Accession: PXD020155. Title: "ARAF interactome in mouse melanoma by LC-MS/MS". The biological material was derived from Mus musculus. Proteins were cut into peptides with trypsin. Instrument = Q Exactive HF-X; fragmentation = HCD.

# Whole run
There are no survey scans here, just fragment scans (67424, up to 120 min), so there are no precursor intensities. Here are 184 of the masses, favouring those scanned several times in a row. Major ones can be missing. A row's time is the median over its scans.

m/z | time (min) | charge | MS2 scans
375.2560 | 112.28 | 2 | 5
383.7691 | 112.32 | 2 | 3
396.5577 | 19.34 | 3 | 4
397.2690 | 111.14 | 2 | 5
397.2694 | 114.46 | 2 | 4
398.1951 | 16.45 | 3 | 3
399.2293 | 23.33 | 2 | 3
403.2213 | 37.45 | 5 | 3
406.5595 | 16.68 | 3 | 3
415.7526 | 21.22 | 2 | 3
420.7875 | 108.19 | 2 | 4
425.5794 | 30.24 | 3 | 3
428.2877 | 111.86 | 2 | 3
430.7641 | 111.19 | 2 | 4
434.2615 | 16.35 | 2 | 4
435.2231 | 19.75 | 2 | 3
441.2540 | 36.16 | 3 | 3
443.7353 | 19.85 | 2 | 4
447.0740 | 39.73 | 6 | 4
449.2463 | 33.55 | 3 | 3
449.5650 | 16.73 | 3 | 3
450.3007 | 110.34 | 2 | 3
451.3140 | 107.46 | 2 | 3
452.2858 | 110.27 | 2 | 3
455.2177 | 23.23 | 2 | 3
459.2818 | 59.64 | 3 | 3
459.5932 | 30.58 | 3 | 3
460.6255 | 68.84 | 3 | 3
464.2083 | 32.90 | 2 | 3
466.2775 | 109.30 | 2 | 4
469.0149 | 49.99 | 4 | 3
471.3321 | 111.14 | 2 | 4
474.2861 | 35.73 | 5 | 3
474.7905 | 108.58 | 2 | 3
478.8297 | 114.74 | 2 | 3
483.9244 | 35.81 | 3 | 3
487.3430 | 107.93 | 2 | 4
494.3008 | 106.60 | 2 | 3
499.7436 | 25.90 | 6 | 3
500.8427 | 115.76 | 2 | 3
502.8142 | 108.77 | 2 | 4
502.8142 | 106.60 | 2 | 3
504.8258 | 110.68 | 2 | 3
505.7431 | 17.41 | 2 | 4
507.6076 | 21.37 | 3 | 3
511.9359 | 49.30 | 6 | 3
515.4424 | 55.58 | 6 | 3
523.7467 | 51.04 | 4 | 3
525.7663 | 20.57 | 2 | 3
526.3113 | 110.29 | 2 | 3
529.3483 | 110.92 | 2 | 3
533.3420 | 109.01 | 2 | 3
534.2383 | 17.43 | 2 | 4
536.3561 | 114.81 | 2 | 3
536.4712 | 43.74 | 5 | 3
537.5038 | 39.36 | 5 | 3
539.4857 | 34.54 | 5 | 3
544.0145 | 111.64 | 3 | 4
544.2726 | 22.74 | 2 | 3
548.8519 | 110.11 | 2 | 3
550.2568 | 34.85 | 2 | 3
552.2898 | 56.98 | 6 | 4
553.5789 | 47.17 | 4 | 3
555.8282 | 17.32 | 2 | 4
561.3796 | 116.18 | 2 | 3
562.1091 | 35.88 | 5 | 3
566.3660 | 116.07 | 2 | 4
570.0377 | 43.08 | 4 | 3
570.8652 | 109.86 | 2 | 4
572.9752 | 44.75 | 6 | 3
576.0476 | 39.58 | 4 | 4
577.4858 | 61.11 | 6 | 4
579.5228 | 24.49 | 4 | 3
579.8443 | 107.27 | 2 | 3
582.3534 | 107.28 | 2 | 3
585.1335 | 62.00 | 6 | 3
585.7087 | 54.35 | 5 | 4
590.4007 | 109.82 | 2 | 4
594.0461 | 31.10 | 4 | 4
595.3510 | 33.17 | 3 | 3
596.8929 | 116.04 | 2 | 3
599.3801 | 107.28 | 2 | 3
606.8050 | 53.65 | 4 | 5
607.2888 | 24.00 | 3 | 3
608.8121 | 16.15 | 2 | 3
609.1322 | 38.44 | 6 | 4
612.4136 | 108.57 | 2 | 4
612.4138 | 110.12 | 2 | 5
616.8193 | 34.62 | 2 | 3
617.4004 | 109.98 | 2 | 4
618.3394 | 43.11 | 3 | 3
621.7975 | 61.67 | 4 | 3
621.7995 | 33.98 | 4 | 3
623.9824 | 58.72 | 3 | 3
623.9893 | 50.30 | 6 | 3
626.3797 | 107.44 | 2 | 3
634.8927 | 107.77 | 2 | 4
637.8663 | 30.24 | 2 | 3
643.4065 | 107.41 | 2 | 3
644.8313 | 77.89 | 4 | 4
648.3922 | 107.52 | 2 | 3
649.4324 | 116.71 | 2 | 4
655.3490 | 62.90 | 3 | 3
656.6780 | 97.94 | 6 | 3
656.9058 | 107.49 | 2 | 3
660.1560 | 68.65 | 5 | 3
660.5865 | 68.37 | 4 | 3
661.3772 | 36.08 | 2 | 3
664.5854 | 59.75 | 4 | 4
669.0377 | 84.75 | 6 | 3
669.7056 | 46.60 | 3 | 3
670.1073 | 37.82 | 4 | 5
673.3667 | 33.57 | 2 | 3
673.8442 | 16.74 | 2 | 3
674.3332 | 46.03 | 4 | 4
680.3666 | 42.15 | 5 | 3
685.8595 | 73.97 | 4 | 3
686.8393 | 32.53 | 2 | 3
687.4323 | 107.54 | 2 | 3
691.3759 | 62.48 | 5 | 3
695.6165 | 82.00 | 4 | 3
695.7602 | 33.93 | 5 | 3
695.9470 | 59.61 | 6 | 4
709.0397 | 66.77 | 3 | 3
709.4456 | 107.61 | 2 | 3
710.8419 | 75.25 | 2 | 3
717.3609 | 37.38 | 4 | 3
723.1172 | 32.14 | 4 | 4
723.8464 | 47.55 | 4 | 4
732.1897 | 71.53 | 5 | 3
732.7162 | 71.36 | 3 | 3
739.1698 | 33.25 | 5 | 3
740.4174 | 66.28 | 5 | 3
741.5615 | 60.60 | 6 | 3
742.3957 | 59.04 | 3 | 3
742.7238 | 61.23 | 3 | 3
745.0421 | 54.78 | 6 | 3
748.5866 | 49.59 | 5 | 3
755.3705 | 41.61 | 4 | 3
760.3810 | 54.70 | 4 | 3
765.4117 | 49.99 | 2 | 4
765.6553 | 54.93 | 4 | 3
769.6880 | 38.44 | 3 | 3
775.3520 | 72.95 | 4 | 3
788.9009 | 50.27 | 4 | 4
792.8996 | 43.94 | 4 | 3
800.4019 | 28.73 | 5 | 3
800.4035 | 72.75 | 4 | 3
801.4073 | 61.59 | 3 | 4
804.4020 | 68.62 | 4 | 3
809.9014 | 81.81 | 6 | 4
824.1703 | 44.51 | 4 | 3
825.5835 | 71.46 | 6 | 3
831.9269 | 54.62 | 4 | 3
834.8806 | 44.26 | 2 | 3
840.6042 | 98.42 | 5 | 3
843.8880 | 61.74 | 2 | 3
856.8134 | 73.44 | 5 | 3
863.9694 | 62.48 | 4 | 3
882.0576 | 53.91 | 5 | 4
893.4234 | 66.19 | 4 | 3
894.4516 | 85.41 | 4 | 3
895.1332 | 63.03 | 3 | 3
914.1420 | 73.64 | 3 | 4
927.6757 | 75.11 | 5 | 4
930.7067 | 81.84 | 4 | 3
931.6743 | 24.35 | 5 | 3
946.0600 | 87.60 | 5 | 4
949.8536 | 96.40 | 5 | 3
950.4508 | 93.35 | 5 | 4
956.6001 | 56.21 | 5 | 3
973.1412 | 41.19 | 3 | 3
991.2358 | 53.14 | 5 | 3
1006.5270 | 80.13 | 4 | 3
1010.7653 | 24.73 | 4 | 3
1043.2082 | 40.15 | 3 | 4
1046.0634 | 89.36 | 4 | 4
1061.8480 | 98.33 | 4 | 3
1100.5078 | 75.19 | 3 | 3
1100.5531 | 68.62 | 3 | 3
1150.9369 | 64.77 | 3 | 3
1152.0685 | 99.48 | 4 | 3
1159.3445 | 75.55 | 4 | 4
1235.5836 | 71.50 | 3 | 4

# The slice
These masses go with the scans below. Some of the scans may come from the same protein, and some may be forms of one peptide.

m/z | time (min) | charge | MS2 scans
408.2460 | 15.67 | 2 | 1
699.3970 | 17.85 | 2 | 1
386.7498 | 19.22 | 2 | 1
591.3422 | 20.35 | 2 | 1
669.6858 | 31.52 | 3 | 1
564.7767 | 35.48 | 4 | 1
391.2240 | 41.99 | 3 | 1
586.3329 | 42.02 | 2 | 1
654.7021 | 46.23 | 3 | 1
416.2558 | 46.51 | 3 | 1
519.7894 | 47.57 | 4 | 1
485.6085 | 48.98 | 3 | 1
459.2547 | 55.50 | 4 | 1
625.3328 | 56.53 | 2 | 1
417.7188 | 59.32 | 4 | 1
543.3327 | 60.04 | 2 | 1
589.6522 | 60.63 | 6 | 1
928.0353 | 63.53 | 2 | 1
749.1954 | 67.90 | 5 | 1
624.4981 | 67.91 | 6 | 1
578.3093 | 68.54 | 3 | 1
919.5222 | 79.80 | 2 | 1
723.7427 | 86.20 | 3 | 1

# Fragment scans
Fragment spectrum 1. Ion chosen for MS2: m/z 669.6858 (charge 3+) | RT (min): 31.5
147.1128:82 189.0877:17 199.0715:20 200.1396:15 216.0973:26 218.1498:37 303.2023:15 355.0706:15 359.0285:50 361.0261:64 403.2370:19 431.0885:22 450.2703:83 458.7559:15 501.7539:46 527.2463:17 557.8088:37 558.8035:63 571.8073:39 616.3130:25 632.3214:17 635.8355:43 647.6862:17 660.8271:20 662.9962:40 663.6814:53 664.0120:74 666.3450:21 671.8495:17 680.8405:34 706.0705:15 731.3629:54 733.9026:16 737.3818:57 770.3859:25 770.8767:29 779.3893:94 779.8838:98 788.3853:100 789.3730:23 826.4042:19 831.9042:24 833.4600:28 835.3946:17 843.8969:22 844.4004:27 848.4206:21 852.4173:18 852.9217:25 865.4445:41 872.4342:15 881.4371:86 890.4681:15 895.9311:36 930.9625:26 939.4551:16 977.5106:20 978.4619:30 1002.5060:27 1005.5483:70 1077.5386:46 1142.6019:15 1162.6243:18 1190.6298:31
What each peak is: 147.1128 -> y1, 303.2023 -> y3, 450.2703 -> y4, 666.3450 -> y6, 737.3818 -> y7, 865.4445 -> y8, 1002.5060 -> y9, 501.7539 -> y9^2+, 833.4600 -> b7, 1005.5483 -> b9, 1142.6019 -> b10, 571.8073 -> b10^2+, 635.8355 -> b11^2+, 779.3893 -> b14^2+, 852.9217 -> b15^2+, 881.4371 -> b16^2+, 930.9625 -> b17^2+, 848.4206 -> y8-17, 458.7559 -> b8-18^2+, 770.3859 -> b14-18^2+, 770.8767 -> b14-17^2+, 872.4342 -> b16-18^2+, 663.6814 -> prec-18^3+, 664.0120 -> prec-17^3+, 779.8838 -> b14^2+ iso1
Candidate: LPLRESHTAHQATDFGVK
Reliability: confident
Alternative assignments: -
From: Plasminogen activator inhibitor 1 (Serpine1, P22777)

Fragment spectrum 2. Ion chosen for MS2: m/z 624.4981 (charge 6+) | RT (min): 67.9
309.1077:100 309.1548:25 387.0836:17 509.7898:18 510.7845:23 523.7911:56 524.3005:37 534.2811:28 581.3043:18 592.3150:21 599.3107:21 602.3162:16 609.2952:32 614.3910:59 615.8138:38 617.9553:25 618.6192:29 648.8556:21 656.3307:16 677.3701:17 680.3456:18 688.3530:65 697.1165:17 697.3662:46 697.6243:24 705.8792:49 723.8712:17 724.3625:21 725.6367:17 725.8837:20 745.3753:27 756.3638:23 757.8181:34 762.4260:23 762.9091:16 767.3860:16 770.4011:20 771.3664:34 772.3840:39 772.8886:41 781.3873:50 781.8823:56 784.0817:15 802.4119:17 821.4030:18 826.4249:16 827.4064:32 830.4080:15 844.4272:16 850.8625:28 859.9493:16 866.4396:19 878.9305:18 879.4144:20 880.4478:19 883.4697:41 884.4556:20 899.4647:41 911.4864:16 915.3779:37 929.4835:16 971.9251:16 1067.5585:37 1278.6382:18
What each peak is: 656.3307 -> y5, 771.3664 -> y6, 899.4647 -> y7, 1067.5585 -> y9, 534.2811 -> y9^2+, 1278.6382 -> y11, 688.3530 -> y12^2+, 745.3753 -> y13^2+, 844.4272 -> b8, 609.2952 -> b6-17, 756.3638 -> b7-17, 826.4249 -> b8-18, 827.4064 -> b8-17, 599.3107 -> b12-17^2+, 770.4011 -> b15-17^2+, 911.4864 -> b18-18^2+, 309.1548 -> int NPP
Candidate: QNKPTGFALGSIEGRVAIHYINPPNPAKDNFTFK
Reliability: tentative
Alternative assignments: -
From: mRNA export factor (Rae1, Q8C570), if the peptide is right

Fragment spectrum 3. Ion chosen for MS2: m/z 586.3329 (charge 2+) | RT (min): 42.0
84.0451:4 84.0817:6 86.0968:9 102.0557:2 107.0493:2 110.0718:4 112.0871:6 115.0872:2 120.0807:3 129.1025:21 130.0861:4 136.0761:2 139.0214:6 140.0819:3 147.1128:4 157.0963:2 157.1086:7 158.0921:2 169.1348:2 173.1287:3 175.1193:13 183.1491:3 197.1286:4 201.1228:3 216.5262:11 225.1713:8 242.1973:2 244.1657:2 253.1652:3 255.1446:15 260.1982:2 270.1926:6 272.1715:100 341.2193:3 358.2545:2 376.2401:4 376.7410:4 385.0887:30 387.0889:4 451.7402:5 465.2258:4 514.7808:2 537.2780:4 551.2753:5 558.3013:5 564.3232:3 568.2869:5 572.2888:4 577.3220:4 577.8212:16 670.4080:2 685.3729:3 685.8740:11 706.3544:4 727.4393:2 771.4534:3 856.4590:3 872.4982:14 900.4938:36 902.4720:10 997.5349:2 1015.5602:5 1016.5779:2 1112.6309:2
What each peak is: 175.1193 -> y1, 272.1715 -> y2, 706.3544 -> y6, 902.4720 -> y8, 451.7402 -> y8^2+, 1015.5602 -> y9, 270.1926 -> b2, 670.4080 -> b6, 771.4534 -> b7, 900.4938 -> b8, 157.1086 -> y1-18, 158.0921 -> y1-17, 255.1446 -> y2-17, 253.1652 -> b2-17, 242.1973 -> a2, 872.4982 -> a8, 577.3220 -> prec-18^2+, 577.8212 -> prec-17^2+, 169.1348 -> int PV-28, 197.1286 -> int PV, 84.0451 -> Imm-E-18, 86.0968 -> Imm-L/I, 102.0557 -> Imm-E, 112.0871 -> Imm-R-17, 120.0807 -> Imm-F
Candidate: RLPVFGTEPR
Reliability: confident
Alternative assignments: -
From: CCN family member 1 (Ccn1, P18406)

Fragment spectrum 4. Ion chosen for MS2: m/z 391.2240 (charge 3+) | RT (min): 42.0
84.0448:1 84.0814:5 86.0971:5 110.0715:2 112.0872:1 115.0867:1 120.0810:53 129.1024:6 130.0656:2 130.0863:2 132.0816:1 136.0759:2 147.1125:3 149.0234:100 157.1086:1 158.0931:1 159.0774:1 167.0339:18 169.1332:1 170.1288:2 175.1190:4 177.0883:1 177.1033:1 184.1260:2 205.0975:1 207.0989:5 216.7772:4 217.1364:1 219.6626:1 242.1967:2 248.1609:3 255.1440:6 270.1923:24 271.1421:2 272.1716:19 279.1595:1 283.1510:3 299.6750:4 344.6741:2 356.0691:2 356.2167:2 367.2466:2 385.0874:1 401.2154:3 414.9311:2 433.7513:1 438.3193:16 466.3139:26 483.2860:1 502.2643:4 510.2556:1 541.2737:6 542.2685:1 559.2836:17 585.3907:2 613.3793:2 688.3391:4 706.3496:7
The same neutral mass as scan 3, at another charge and at about the same time. Shared peaks include that scan's b2, y1, y2 and y6.
What each peak is: 175.1190 -> y1, 272.1716 -> y2, 401.2154 -> y3, 502.2643 -> y4, 559.2836 -> y5, 706.3496 -> y6, 270.1923 -> b2, 367.2466 -> b3, 184.1260 -> b3^2+, 466.3139 -> b4, 613.3793 -> b5, 157.1086 -> y1-18, 158.0931 -> y1-17, 255.1440 -> y2-17, 541.2737 -> y5-18, 271.1421 -> y5-18^2+, 688.3391 -> y6-18, 344.6741 -> y6-18^2+, 242.1967 -> a2, 438.3193 -> a4, 585.3907 -> a5, 159.0774 -> int GT, 177.1033 -> int FG-28, 205.0975 -> int FG, 84.0448 -> Imm-E-18, 86.0971 -> Imm-L/I, 112.0872 -> Imm-R-17, 120.0810 -> Imm-F
Candidate: RLPVFGTEPR
Reliability: confident
Alternative assignments: -
From: CCN family member 1 (Ccn1, P18406)

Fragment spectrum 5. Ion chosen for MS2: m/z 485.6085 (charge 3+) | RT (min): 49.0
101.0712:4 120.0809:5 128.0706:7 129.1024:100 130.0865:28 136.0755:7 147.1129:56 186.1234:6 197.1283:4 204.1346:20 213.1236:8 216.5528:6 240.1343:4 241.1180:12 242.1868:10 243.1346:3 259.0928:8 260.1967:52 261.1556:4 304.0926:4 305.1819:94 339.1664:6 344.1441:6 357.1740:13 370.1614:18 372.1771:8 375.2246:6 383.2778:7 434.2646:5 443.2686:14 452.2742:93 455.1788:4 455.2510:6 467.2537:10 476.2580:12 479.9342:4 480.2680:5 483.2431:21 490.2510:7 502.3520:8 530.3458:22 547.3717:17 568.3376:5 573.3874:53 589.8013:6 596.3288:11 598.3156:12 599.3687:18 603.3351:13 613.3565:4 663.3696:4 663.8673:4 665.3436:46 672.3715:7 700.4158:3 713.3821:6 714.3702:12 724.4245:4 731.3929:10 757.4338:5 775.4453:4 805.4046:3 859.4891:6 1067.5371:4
What each peak is: none
Candidate: no peptide assigned

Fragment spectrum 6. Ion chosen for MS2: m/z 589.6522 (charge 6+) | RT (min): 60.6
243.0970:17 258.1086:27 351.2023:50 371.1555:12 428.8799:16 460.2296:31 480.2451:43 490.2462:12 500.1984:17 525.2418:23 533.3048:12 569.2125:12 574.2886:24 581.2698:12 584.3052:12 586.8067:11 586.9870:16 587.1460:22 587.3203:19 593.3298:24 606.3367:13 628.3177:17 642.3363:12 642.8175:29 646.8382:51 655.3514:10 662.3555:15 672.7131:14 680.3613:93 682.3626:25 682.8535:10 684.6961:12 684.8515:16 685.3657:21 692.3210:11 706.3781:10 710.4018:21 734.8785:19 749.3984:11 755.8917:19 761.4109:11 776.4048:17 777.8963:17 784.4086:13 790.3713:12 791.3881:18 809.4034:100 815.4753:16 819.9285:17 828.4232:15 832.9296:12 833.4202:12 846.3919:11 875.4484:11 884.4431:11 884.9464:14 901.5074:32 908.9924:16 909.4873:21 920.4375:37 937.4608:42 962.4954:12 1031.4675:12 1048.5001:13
What each peak is: none
Candidate: no peptide assigned

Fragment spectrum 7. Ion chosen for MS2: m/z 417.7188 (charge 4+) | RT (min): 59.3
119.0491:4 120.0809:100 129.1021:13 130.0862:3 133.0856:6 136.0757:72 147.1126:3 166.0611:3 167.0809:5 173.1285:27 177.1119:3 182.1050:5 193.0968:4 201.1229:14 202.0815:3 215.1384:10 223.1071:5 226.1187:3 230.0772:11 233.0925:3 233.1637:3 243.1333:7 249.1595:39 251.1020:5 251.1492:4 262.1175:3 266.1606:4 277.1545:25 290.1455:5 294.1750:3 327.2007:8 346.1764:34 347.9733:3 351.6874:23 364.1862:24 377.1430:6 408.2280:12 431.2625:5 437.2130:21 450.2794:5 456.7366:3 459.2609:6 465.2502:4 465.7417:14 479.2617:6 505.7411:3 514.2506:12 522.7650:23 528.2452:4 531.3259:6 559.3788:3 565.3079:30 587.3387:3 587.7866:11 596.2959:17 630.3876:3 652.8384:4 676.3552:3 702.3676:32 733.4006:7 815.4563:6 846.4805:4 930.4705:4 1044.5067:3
What each peak is: 290.1455 -> y2, 437.2130 -> y3, 565.3079 -> y4, 702.3676 -> y5, 351.6874 -> y5^2+, 815.4563 -> y6, 408.2280 -> y6^2+, 930.4705 -> y7, 465.7417 -> y7^2+, 522.7650 -> y8^2+, 596.2959 -> y9^2+, 652.8384 -> y10^2+, 277.1545 -> b2, 364.1862 -> b3, 456.7366 -> y7-18^2+, 514.2506 -> y8-17^2+, 587.7866 -> y9-17^2+, 346.1764 -> b3-18, 459.2609 -> b4-18, 249.1595 -> a2, 173.1285 -> int SL-28, 201.1229 -> int SL, 202.0815 -> int ND-28, 223.1071 -> int YS-28, 230.0772 -> int ND, 233.0925 -> int YS-18, 251.1020 -> int YS, 251.1492 -> int IH, 262.1175 -> int FN, 266.1606 -> int HK, 377.1430 -> int FND, 120.0809 -> Imm-F, 136.0757 -> Imm-Y
Candidate: LYSLFNDIHKFRD
Reliability: confident
Alternative assignments: -
From: CCN family member 1 (Ccn1, P18406)

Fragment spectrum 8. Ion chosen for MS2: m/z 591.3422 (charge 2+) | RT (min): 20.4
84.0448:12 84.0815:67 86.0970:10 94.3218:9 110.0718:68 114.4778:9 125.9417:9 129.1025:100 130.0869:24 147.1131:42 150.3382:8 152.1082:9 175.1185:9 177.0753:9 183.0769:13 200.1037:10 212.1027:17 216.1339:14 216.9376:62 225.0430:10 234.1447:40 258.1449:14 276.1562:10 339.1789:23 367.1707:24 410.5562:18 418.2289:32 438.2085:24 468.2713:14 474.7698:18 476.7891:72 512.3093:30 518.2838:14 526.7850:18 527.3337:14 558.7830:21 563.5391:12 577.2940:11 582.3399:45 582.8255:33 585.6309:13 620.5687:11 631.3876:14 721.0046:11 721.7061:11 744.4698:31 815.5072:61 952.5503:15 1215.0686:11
What each peak is: 147.1131 -> y1, 234.1447 -> y2, 631.3876 -> y5, 744.4698 -> y6, 815.5072 -> y7, 476.7891 -> y8^2+, 512.3093 -> y9^2+, 367.1707 -> b4, 438.2085 -> b5, 418.2289 -> b8^2+, 474.7698 -> b9^2+, 518.2838 -> b10^2+, 129.1025 -> y1-18, 130.0869 -> y1-17, 216.1339 -> y2-18, 468.2713 -> y8-17^2+, 212.1027 -> b3-18, 339.1789 -> a4, 582.3399 -> prec-18^2+, 582.8255 -> prec-17^2+, 84.0448 -> Imm-Q-17, 84.0815 -> Imm-K-17, 86.0970 -> Imm-L/I, 110.0718 -> Imm-H
Candidate: GTAHALRQLSK
Reliability: confident
Alternative assignments: -
From: Plasminogen activator inhibitor 1 (Serpine1, P22777)

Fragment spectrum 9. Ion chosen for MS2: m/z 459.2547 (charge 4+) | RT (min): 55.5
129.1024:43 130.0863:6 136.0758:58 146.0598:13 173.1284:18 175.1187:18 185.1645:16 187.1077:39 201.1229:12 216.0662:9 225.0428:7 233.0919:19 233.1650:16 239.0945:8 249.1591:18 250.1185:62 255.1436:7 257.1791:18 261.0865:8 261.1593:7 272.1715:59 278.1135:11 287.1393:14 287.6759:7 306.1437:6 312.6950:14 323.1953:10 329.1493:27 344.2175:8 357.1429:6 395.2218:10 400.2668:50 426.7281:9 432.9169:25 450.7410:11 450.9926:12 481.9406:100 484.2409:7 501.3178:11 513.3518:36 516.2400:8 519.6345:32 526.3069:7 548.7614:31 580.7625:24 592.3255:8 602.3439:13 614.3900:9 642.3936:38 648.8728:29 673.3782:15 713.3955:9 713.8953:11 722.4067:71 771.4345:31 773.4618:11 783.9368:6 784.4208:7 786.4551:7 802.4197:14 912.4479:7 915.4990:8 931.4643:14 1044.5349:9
What each peak is: 175.1187 -> y1, 272.1715 -> y2, 400.2668 -> y3, 513.3518 -> y4, 257.1791 -> y4^2+, 642.3936 -> y5, 771.4345 -> y6, 592.3255 -> y10^2+, 395.2218 -> y10^3+, 648.8728 -> y11^2+, 432.9169 -> y11^3+, 722.4067 -> y12^2+, 481.9406 -> y12^3+, 519.6345 -> y13^3+, 278.1135 -> b2, 255.1436 -> y2-17, 312.6950 -> y5-18^2+, 713.3955 -> y12-18^2+, 713.8953 -> y12-17^2+, 261.0865 -> b2-17, 250.1185 -> a2, 233.1650 -> int IF-28, 261.1593 -> int IF, 136.0758 -> Imm-Y
Candidate: NYIFLRNAAEELKPR
Reliability: confident
Alternative assignments: -
From: mRNA export factor (Rae1, Q8C570)

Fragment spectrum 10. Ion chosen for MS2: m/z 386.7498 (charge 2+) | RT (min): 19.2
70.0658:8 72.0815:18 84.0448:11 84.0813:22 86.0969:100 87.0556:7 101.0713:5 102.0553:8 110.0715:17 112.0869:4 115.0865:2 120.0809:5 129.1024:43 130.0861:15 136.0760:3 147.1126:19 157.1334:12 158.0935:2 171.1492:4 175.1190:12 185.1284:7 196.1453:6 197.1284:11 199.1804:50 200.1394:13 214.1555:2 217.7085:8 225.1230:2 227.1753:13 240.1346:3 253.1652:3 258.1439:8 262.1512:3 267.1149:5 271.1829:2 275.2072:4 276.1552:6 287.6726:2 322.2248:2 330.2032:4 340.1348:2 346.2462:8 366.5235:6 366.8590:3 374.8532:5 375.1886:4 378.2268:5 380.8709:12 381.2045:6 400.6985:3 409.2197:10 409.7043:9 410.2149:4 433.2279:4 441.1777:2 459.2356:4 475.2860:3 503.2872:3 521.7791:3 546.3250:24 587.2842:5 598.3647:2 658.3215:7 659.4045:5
What each peak is: 147.1126 -> y1, 275.2072 -> y2, 346.2462 -> y3, 546.3250 -> y5, 659.4045 -> y6, 330.2032 -> y6^2+, 227.1753 -> b2, 129.1024 -> y1-18, 130.0861 -> y1-17, 199.1804 -> a2, 84.0448 -> Imm-E-18, 84.0813 -> Imm-K-17, 86.0969 -> Imm-L/I, 102.0553 -> Imm-E
Candidate: ILEAAKK
Reliability: tentative
Alternative assignments: LIKVDGK [doubtful]
From: Metabotropic glutamate receptor 8 (Grm8, P47743), if the peptide is right

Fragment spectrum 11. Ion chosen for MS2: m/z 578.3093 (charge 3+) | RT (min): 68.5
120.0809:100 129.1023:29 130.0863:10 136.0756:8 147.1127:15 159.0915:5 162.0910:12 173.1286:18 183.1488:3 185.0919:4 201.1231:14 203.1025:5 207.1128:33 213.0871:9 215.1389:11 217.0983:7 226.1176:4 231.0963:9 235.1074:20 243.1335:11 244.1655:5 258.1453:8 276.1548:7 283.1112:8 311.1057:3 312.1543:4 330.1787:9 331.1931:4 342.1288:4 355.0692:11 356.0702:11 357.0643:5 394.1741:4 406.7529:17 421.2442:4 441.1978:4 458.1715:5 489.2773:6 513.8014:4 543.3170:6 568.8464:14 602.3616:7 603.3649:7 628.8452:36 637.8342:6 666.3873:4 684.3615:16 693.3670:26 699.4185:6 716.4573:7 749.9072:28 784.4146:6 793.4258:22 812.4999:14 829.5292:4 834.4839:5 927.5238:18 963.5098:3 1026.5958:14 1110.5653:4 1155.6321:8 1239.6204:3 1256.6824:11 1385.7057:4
What each peak is: 147.1127 -> y1, 276.1548 -> y2, 543.3170 -> y5, 699.4185 -> y6, 812.4999 -> y7, 406.7529 -> y7^2+, 927.5238 -> y8, 1026.5958 -> y9, 513.8014 -> y9^2+, 1155.6321 -> y10, 1256.6824 -> y11, 628.8452 -> y11^2+, 693.3670 -> y12^2+, 749.9072 -> y13^2+, 793.4258 -> y14^2+, 235.1074 -> b2, 129.1023 -> y1-18, 130.0863 -> y1-17, 258.1453 -> y2-18, 684.3615 -> y12-18^2+, 784.4146 -> y14-18^2+, 217.0983 -> b2-18, 330.1787 -> b3-18, 207.1128 -> a2, 173.1286 -> int SL-28, 201.1231 -> int SL, 203.1025 -> int ET-28, 213.0871 -> int ET-18, 215.1389 -> int LE-28, 231.0963 -> int ET, 243.1335 -> int LE, 120.0809 -> Imm-F
Candidate: FSLETEVDLRGPLEK
Reliability: confident
Alternative assignments: -
From: Plasminogen activator inhibitor 1 (Serpine1, P22777)

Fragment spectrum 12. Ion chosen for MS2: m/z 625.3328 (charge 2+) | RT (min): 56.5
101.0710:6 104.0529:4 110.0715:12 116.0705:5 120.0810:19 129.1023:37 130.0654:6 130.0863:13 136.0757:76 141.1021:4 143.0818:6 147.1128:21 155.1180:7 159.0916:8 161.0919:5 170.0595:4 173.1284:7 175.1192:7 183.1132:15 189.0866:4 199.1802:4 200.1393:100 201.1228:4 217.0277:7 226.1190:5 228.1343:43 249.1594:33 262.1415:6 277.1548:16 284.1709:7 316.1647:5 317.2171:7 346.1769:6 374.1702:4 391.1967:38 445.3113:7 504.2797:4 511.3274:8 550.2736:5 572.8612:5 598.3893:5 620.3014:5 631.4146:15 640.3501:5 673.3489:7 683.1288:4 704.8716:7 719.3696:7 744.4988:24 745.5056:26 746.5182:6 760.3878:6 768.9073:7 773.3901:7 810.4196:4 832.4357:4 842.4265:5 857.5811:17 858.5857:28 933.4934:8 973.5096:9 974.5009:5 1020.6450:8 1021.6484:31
Against scan 7, the neutral mass is about 418.20 Da lighter. Shared peaks include that scan's b2. Moved by the same mass: scan 7's y4 to 147.1128 (y1 here), y5 to 284.1709 (y2 here).
What each peak is: 147.1128 -> y1, 284.1709 -> y2, 773.3901 -> y6, 973.5096 -> y8, 277.1548 -> b2, 129.1023 -> y1-18, 130.0863 -> y1-17, 346.1769 -> b3-18, 249.1594 -> a2, 110.0715 -> Imm-H, 120.0810 -> Imm-F, 136.0757 -> Imm-Y
Candidate: LYSLFNDIHK
Reliability: fairly confident
Alternative assignments: -
From: CCN family member 1 (Ccn1, P18406)
Apparently also in the isolation window: NLYIISVKGIK/2 at m/z 624.39, with 228.1343 -> b2, 317.2171 -> y3, 391.1967 -> b3, 445.3113 -> y4, 504.2797 -> b4, 631.4146 -> y6, 744.4988 -> y7, 857.5811 -> y8, 1020.6450 -> y9

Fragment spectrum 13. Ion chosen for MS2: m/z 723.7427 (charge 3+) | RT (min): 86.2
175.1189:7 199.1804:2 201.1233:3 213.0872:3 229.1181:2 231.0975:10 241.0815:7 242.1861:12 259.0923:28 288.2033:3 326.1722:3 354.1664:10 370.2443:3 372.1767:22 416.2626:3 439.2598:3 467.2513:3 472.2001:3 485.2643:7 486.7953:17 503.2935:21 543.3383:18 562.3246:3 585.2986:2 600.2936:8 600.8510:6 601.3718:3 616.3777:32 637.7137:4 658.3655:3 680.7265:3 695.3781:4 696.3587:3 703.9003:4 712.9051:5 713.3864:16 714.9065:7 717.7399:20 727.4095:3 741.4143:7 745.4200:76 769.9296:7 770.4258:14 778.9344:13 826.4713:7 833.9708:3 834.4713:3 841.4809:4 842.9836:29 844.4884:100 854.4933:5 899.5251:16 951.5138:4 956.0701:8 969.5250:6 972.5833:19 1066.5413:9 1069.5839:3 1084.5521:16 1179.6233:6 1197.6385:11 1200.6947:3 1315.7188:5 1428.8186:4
What each peak is: 175.1189 -> y1, 288.2033 -> y2, 416.2626 -> y3, 503.2935 -> y4, 616.3777 -> y5, 745.4200 -> y6, 844.4884 -> y7, 972.5833 -> y8, 486.7953 -> y8^2+, 543.3383 -> y9^2+, 1200.6947 -> y10, 600.8510 -> y10^2+, 1315.7188 -> y11, 658.3655 -> y11^2+, 1428.8186 -> y12, 714.9065 -> y12^2+, 778.9344 -> y13^2+, 842.9836 -> y14^2+, 899.5251 -> y15^2+, 956.0701 -> y16^2+, 637.7137 -> y16^3+, 680.7265 -> y17^3+, 259.0923 -> b2, 372.1767 -> b3, 485.2643 -> b4, 741.4143 -> b6, 854.4933 -> b7, 969.5250 -> b8, 1084.5521 -> b9, 1197.6385 -> b10, 712.9051 -> b12^2+, 833.9708 -> b14^2+, 727.4095 -> y6-18, 826.4713 -> y7-18, 769.9296 -> y13-18^2+, 770.4258 -> y13-17^2+, 834.4713 -> y14-17^2+, 241.0815 -> b2-18, 354.1664 -> b3-18, 467.2513 -> b4-18, 951.5138 -> b8-18, 1066.5413 -> b9-18, 1179.6233 -> b10-18, 703.9003 -> b12-18^2+, 231.0975 -> a2, 717.7399 -> prec-18^3+, 201.1233 -> int LS, 229.1181 -> int LD, 242.1861 -> int LK, 370.2443 -> int LKQ, 472.2001 -> int QLDD
Candidate: EELLKQLDDLKVELSQLR
Reliability: confident
Alternative assignments: -
From: Large ribosomal subunit protein uL29 (Rpl35, Q6ZWV7)

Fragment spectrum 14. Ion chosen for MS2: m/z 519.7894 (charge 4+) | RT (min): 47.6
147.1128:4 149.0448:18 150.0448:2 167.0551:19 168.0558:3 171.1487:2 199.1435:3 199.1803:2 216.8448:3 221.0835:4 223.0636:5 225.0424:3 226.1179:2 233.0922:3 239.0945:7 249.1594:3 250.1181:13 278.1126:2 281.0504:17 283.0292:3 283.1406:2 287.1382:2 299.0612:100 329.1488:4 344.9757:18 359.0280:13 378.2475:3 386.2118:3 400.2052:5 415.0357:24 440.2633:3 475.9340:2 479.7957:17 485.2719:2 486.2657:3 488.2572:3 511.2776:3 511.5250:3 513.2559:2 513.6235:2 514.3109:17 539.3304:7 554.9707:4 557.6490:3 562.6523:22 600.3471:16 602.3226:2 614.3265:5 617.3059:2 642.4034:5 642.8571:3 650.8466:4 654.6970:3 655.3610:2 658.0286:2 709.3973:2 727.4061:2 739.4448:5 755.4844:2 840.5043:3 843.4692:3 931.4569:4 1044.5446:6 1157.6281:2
Relative to scan 9, the neutral mass is about 242.14 Da heavier. Recurring here: that scan's b2. Shifted by that mass, divided by the ion's charge: that scan's y2 to 514.3109 (y4 here), y3 to 642.4034 (y5 here), y4 to 755.4844 (y6 here), y4^2+ to 378.2475 (y6^2+ here), y10^3+ to 475.9340 (y12^3+ here).
What each peak is: 147.1128 -> y1, 514.3109 -> y4, 642.4034 -> y5, 755.4844 -> y6, 378.2475 -> y6^2+, 475.9340 -> y12^3+, 513.6235 -> y13^3+, 843.4692 -> y14^2+, 562.6523 -> y14^3+, 600.3471 -> y15^3+, 654.6970 -> y16^3+, 278.1126 -> b2, 488.2572 -> b8-17^2+, 250.1181 -> a2
Candidate: NYIFLRNAAEELKPRNK
Reliability: confident
Alternative assignments: -
From: mRNA export factor (Rae1, Q8C570)

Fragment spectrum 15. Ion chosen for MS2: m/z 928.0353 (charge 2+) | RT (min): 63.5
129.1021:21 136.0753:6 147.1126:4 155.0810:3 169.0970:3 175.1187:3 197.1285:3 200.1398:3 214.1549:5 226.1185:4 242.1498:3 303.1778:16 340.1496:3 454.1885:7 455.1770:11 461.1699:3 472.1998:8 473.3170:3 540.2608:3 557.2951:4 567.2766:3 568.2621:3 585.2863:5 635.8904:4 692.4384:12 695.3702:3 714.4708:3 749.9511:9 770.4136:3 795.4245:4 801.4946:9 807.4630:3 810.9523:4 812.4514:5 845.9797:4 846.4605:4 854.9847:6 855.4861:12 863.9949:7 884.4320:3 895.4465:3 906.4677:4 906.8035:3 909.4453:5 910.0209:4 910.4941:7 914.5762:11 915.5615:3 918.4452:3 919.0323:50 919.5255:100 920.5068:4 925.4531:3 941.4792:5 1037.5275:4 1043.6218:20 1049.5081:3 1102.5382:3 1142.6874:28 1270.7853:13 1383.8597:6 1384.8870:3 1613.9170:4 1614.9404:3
What each peak is: 147.1126 -> y1, 473.3170 -> y4, 714.4708 -> y6, 801.4946 -> y7, 914.5762 -> y8, 1043.6218 -> y9, 1142.6874 -> y10, 1270.7853 -> y11, 635.8904 -> y11^2+, 1383.8597 -> y12, 692.4384 -> y12^2+, 749.9511 -> y13^2+, 1613.9170 -> y14, 807.4630 -> y14^2+, 863.9949 -> y15^2+, 242.1498 -> b2, 472.1998 -> b4, 585.2863 -> b5, 812.4514 -> b7, 941.4792 -> b8, 854.9847 -> b15^2+, 129.1021 -> y1-18, 200.1398 -> y2-18, 855.4861 -> y15-17^2+, 340.1496 -> b3-17, 454.1885 -> b4-18, 455.1770 -> b4-17, 567.2766 -> b5-18, 568.2621 -> b5-17, 695.3702 -> b6-18, 795.4245 -> b7-17, 810.9523 -> b14-17^2+, 845.9797 -> b15-18^2+, 846.4605 -> b15-17^2+, 214.1549 -> a2, 557.2951 -> a5, 919.0323 -> prec-18^2+, 919.5255 -> prec-17^2+
Candidate: QLDDLKVELSQLRVAK
Reliability: confident
Alternative assignments: -
From: Large ribosomal subunit protein uL29 (Rpl35, Q6ZWV7)

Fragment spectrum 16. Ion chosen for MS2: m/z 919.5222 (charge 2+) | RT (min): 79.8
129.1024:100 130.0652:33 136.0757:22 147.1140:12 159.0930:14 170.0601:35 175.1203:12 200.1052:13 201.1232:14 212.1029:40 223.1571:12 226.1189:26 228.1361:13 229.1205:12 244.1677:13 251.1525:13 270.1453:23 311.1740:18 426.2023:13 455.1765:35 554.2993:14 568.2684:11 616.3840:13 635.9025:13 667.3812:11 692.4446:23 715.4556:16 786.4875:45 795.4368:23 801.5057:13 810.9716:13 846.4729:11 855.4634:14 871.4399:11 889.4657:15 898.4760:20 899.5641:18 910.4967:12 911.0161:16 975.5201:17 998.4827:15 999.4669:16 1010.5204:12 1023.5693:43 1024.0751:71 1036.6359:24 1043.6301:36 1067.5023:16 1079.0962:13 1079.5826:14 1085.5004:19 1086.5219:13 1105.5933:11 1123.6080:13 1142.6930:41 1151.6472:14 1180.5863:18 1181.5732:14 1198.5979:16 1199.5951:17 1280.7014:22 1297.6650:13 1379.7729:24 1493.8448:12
Against scan 15, the neutral mass is about 17.03 Da lighter. The peaks in common include scan 15's y1, y7, y9, y10, y11^2+ and y12^2+. Shifted by that mass, divided by the ion's charge: that scan's b4 to 455.1765, b5 to 568.2684, b7 to 795.4368, b15^2+ to 846.4729.
What each peak is: 147.1140 -> y1, 801.5057 -> y7, 1043.6301 -> y9, 1142.6930 -> y10, 635.9025 -> y11^2+, 692.4446 -> y12^2+, 455.1765 -> b4, 568.2684 -> b5, 795.4368 -> b7, 810.9716 -> b14^2+, 846.4729 -> b15^2+, 129.1024 -> y1-18, 201.1232 -> y2-17, 911.0161 -> prec-17^2+
Candidate: [Gln->pyro-Glu]-QLDDLKVELSQLRVAK
Reliability: fairly confident
Alternative assignments: -
From: Large ribosomal subunit protein uL29 (Rpl35, Q6ZWV7)
Apparently also in the isolation window: SSLATMAHAQSLVEAQPNVDKLVEDHLAVQSLIR/4 at m/z 918.49, with 175.1203 -> y1, 616.3840 -> y5, 715.4556 -> y6, 786.4875 -> y7, 998.4827 -> b10, 1036.6359 -> y9, 1198.5979 -> b12, 1280.7014 -> y11, 1297.6650 -> b13, 1379.7729 -> y12

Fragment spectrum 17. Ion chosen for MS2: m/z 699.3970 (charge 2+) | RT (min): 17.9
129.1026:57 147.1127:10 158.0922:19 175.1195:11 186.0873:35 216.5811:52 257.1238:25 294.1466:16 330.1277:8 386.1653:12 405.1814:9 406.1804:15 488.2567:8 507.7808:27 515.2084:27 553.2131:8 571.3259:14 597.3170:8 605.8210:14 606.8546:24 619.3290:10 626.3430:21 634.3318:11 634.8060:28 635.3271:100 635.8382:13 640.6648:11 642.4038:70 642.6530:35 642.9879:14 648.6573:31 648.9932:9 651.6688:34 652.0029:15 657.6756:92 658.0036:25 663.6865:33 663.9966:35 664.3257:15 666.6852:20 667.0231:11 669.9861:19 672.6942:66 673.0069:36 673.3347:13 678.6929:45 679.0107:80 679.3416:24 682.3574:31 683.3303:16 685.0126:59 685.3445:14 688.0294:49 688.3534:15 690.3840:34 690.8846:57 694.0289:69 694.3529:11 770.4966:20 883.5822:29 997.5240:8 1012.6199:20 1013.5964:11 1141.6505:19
What each peak is: 147.1127 -> y1, 642.4038 -> y5, 770.4966 -> y6, 883.5822 -> y7, 1012.6199 -> y8, 606.8546 -> y10^2+, 186.0873 -> b2, 257.1238 -> b3, 386.1653 -> b4, 515.2084 -> b5, 626.3430 -> b11^2+, 129.1026 -> y1-18, 158.0922 -> a2, 690.3840 -> prec-18^2+, 690.8846 -> prec-17^2+, 330.1277 -> int AEE
Candidate: NAAEELKPRNKK
Reliability: confident
Alternative assignments: -
From: mRNA export factor (Rae1, Q8C570)

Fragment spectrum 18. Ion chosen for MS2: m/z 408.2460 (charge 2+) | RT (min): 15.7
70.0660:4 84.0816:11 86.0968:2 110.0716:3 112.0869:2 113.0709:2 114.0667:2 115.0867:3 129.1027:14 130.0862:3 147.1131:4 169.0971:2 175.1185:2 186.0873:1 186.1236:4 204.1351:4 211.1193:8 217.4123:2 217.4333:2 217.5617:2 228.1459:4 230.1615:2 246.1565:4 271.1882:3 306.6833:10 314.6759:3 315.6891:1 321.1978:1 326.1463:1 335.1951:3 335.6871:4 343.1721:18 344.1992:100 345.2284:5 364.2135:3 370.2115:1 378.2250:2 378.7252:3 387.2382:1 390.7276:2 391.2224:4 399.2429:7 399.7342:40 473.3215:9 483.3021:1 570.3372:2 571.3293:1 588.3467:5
What each peak is: 147.1131 -> y1, 204.1351 -> y2, 473.3215 -> y4, 588.3467 -> y5, 228.1459 -> b2, 343.1721 -> b3, 306.6833 -> b5^2+, 335.1951 -> b6^2+, 129.1027 -> y1-18, 130.0862 -> y1-17, 186.1236 -> y2-18, 570.3372 -> y5-18, 364.2135 -> y6-17^2+, 211.1193 -> b2-17, 326.1463 -> b3-17, 399.2429 -> prec-18^2+, 399.7342 -> prec-17^2+, 84.0816 -> Imm-K-17, 86.0968 -> Imm-L/I, 112.0869 -> Imm-R-17
Candidate: ARDLRGK
Reliability: leaning
Alternative assignments: -
From: Large ribosomal subunit protein uL29 (Rpl35, Q6ZWV7), if the peptide is right

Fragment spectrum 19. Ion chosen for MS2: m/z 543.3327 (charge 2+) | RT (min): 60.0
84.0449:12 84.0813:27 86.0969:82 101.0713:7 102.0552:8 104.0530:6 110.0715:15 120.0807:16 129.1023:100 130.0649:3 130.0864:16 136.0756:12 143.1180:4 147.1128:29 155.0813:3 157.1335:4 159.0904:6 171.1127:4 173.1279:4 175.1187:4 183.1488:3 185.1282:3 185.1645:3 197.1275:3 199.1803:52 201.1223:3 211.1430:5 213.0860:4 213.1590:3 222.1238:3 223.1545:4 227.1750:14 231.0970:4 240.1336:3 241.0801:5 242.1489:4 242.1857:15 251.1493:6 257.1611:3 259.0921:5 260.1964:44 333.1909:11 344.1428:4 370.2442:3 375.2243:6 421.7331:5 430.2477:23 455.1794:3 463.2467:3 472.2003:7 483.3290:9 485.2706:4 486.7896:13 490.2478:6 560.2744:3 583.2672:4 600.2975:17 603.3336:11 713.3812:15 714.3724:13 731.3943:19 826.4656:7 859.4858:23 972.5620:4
What each peak is: 147.1128 -> y1, 260.1964 -> y2, 375.2243 -> y3, 490.2478 -> y4, 603.3336 -> y5, 731.3943 -> y6, 859.4858 -> y7, 430.2477 -> y7^2+, 972.5620 -> y8, 486.7896 -> y8^2+, 227.1750 -> b2, 483.3290 -> b4, 826.4656 -> b7, 129.1023 -> y1-18, 130.0864 -> y1-17, 242.1857 -> y2-18, 713.3812 -> y6-18, 714.3724 -> y6-17, 421.7331 -> y7-17^2+, 199.1803 -> a2, 242.1489 -> int QL, 257.1611 -> int KQ, 344.1428 -> int LDD, 370.2442 -> int LKQ, 472.2003 -> int QLDD, 485.2706 -> int KQLD, 84.0449 -> Imm-Q-17, 84.0813 -> Imm-K-17, 86.0969 -> Imm-L/I, 101.0713 -> Imm-Q
Candidate: LLKQLDDLK
Reliability: confident
Alternative assignments: -
From: Large ribosomal subunit protein uL29 (Rpl35, Q6ZWV7)

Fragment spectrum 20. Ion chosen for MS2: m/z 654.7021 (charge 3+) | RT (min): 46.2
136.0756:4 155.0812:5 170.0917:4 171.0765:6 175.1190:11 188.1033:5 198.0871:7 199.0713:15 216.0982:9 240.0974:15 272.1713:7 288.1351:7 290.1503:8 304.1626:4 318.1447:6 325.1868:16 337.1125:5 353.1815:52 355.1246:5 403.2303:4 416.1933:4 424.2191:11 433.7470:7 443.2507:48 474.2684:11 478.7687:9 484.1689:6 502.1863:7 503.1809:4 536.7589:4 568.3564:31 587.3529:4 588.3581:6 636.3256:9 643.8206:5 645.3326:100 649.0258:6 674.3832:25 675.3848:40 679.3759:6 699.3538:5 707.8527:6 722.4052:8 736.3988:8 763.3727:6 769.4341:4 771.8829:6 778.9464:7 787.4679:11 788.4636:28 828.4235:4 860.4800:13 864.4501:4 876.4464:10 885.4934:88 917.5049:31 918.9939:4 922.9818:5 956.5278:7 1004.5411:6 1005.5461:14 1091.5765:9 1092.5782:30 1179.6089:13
Against scan 9, this peptide measures about 128.09 Da heavier. Shared peaks include that scan's y1, y2 and y12^2+.
What each peak is: 175.1190 -> y1, 272.1713 -> y2, 722.4052 -> y12^2+, 778.9464 -> y13^2+, 860.4800 -> y14^2+, 917.5049 -> y15^2+, 885.4934 -> b15-18^2+, 649.0258 -> prec-17^3+, 424.2191 -> int YIF, 136.0756 -> Imm-Y
Candidate: KNYIFLRNAAEELKPR
Reliability: fairly confident
Alternative assignments: -
From: mRNA export factor (Rae1, Q8C570)
Apparently also in the isolation window: QSSSEISLAVER/2 at m/z 653.34, with 216.0982 -> b2, 304.1626 -> y2, 403.2303 -> y3, 474.2684 -> y4, 587.3529 -> y5, 674.3832 -> y6, 787.4679 -> y7

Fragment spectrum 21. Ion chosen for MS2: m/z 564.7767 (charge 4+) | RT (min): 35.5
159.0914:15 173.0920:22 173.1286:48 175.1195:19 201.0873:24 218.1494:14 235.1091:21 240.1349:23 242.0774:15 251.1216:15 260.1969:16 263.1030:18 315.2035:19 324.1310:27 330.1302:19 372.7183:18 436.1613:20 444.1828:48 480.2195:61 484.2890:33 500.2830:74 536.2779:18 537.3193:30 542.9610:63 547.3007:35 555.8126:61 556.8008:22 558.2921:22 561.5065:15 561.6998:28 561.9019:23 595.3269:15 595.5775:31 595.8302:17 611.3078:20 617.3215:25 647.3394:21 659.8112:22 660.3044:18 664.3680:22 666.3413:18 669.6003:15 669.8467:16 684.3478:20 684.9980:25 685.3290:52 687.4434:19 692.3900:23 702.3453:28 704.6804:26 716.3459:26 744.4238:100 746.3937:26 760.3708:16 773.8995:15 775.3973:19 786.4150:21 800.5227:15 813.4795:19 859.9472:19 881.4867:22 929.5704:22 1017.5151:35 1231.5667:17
What each peak is: 218.1494 -> y2, 744.4238 -> y8, 372.7183 -> y8^2+, 881.4867 -> y9, 786.4150 -> y16^2+, 859.9472 -> y17^2+, 617.3215 -> y18^3+, 666.3413 -> y19^3+, 704.6804 -> y20^3+, 536.2779 -> y11-18^2+, 242.0774 -> b3-18
Candidate: GSDFMFGEKAPAHHPAAVSTAK
Reliability: fairly confident
Alternative assignments: -
From: RRP12-like protein (Rrp12, Q6P5B0)
Apparently also in the isolation window: AEEILEKGLK/2 at m/z 565.33, with 201.0873 -> b2, 260.1969 -> y2, 330.1302 -> b3, 687.4434 -> y6, 800.5227 -> y7, 929.5704 -> y8

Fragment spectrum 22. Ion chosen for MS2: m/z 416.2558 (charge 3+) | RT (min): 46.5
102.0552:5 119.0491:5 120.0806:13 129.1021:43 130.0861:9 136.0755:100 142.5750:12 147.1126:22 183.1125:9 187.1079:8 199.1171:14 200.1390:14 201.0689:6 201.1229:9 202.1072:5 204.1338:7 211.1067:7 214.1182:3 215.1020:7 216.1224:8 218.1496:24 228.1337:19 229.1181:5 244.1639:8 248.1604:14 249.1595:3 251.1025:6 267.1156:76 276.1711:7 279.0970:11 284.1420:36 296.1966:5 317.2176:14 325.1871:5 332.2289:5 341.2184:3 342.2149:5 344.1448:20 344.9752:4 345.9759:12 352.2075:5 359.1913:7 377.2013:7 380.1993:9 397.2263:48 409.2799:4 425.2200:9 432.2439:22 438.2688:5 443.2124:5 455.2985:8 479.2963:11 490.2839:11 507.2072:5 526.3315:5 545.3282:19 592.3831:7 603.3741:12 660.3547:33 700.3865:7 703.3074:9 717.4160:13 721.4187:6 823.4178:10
What each peak is: 147.1126 -> y1, 204.1338 -> y2, 332.2289 -> y3, 479.2963 -> y4, 592.3831 -> y5, 721.4187 -> y6, 342.2149 -> b3, 455.2985 -> b4, 526.3315 -> b5, 129.1021 -> y1-18, 130.0861 -> y1-17, 187.1079 -> y2-17, 352.2075 -> y6-18^2+, 325.1871 -> b3-17, 438.2688 -> b4-17, 102.0552 -> Imm-E, 120.0806 -> Imm-F
Candidate: KVNLAELFKGK
Reliability: fairly confident
Alternative assignments: -
From: Peroxiredoxin-5, mitochondrial (Prdx5, P99029)

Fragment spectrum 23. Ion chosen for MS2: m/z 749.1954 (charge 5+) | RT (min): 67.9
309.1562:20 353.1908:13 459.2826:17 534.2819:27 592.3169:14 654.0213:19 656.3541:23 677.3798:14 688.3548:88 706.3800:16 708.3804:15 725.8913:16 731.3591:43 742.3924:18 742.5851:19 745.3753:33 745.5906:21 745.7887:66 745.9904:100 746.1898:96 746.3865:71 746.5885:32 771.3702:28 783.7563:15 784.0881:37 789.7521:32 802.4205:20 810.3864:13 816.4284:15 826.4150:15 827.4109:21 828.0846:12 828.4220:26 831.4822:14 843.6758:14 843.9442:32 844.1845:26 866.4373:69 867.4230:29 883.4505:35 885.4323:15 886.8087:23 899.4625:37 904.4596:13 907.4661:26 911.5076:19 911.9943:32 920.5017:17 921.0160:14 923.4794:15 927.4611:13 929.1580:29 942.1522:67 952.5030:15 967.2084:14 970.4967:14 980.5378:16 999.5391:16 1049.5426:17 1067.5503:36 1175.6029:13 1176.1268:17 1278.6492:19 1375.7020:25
What each peak is: 771.3702 -> y6, 899.4625 -> y7, 970.4967 -> y8, 1067.5503 -> y9, 534.2819 -> y9^2+, 1278.6492 -> y11, 1375.7020 -> y12, 688.3548 -> y12^2+, 745.3753 -> y13^2+, 883.4505 -> y15^2+, 929.1580 -> y25^3+, 920.5017 -> b18^2+, 789.7521 -> b22^3+, 952.5030 -> y8-18, 1049.5426 -> y9-18, 353.1908 -> b3-18, 826.4150 -> b8-18, 827.4109 -> b8-17, 911.5076 -> b18-18^2+, 911.9943 -> b18-17^2+, 980.5378 -> b19-17^2+, 1175.6029 -> b22-17^2+, 745.5906 -> prec-18^5+, 745.7887 -> prec-17^5+, 309.1562 -> int NPP, 745.9904 -> prec-17^5+ iso1, 746.1898 -> prec-17^5+ iso2, 746.3865 -> prec-17^5+ iso3
Candidate: QNKPTGFALGSIEGRVAIHYINPPNPAKDNFTFK
Reliability: fairly confident
Alternative assignments: -
From: mRNA export factor (Rae1, Q8C570)

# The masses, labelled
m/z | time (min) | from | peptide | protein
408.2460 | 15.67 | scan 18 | ARDLRGK (uncertain) | Rpl35, if the peptide is right
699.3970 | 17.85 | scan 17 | NAAEELKPRNKK | Rae1
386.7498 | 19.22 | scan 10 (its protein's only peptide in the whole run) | ILEAAKK (uncertain) | Grm8, if the peptide is right (rests on one peptide)
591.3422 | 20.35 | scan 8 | GTAHALRQLSK | Serpine1
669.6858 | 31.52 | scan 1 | LPLRESHTAHQATDFGVK | Serpine1
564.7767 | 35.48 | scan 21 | GSDFMFGEKAPAHHPAAVSTAK | Rrp12
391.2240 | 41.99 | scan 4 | RLPVFGTEPR | Ccn1
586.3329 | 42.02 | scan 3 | RLPVFGTEPR | Ccn1
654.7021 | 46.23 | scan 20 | KNYIFLRNAAEELKPR | Rae1
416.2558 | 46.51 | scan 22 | KVNLAELFKGK | Prdx5
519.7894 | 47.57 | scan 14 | NYIFLRNAAEELKPRNK | Rae1
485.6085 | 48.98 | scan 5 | unassigned | -
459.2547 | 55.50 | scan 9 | NYIFLRNAAEELKPR | Rae1
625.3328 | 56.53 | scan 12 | LYSLFNDIHK | Ccn1
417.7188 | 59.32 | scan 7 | LYSLFNDIHKFRD | Ccn1
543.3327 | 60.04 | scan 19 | LLKQLDDLK | Rpl35
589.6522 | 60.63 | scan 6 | unassigned | -
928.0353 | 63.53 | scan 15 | QLDDLKVELSQLRVAK | Rpl35
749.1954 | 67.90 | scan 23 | QNKPTGFALGSIEGRVAIHYINPPNPAKDNFTFK | Rae1
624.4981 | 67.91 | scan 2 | QNKPTGFALGSIEGRVAIHYINPPNPAKDNFTFK (uncertain) | Rae1, if the peptide is right
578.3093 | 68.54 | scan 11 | FSLETEVDLRGPLEK | Serpine1
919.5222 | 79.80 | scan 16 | [Gln->pyro-Glu]-QLDDLKVELSQLRVAK | Rpl35
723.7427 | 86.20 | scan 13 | EELLKQLDDLKVELSQLR | Rpl35

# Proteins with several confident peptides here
- Scans 1, 8 and 11: 3 peptides of Plasminogen activator inhibitor 1 (Serpine1, P22777). These scans cover residues 24-41, 93-103 and 301-315 of its 402 residues.
- Scans 3, 4, 7 and 12: 3 peptides of CCN family member 1 (Ccn1, P18406). These scans cover residues 205-214 and 367-379 of its 379 residues.
- Scans 9, 14, 17, 20 and 23: 5 peptides of mRNA export factor (Rae1, Q8C570). These scans cover residues 225-258 and 350-368 of its 368 residues. Scan 2 may belong here too.
- Scans 13, 15, 16 and 19: 3 peptides of Large ribosomal subunit protein uL29 (Rpl35, Q6ZWV7). These scans cover residues 15-35 of its 123 residues. Scan 18 may belong here too.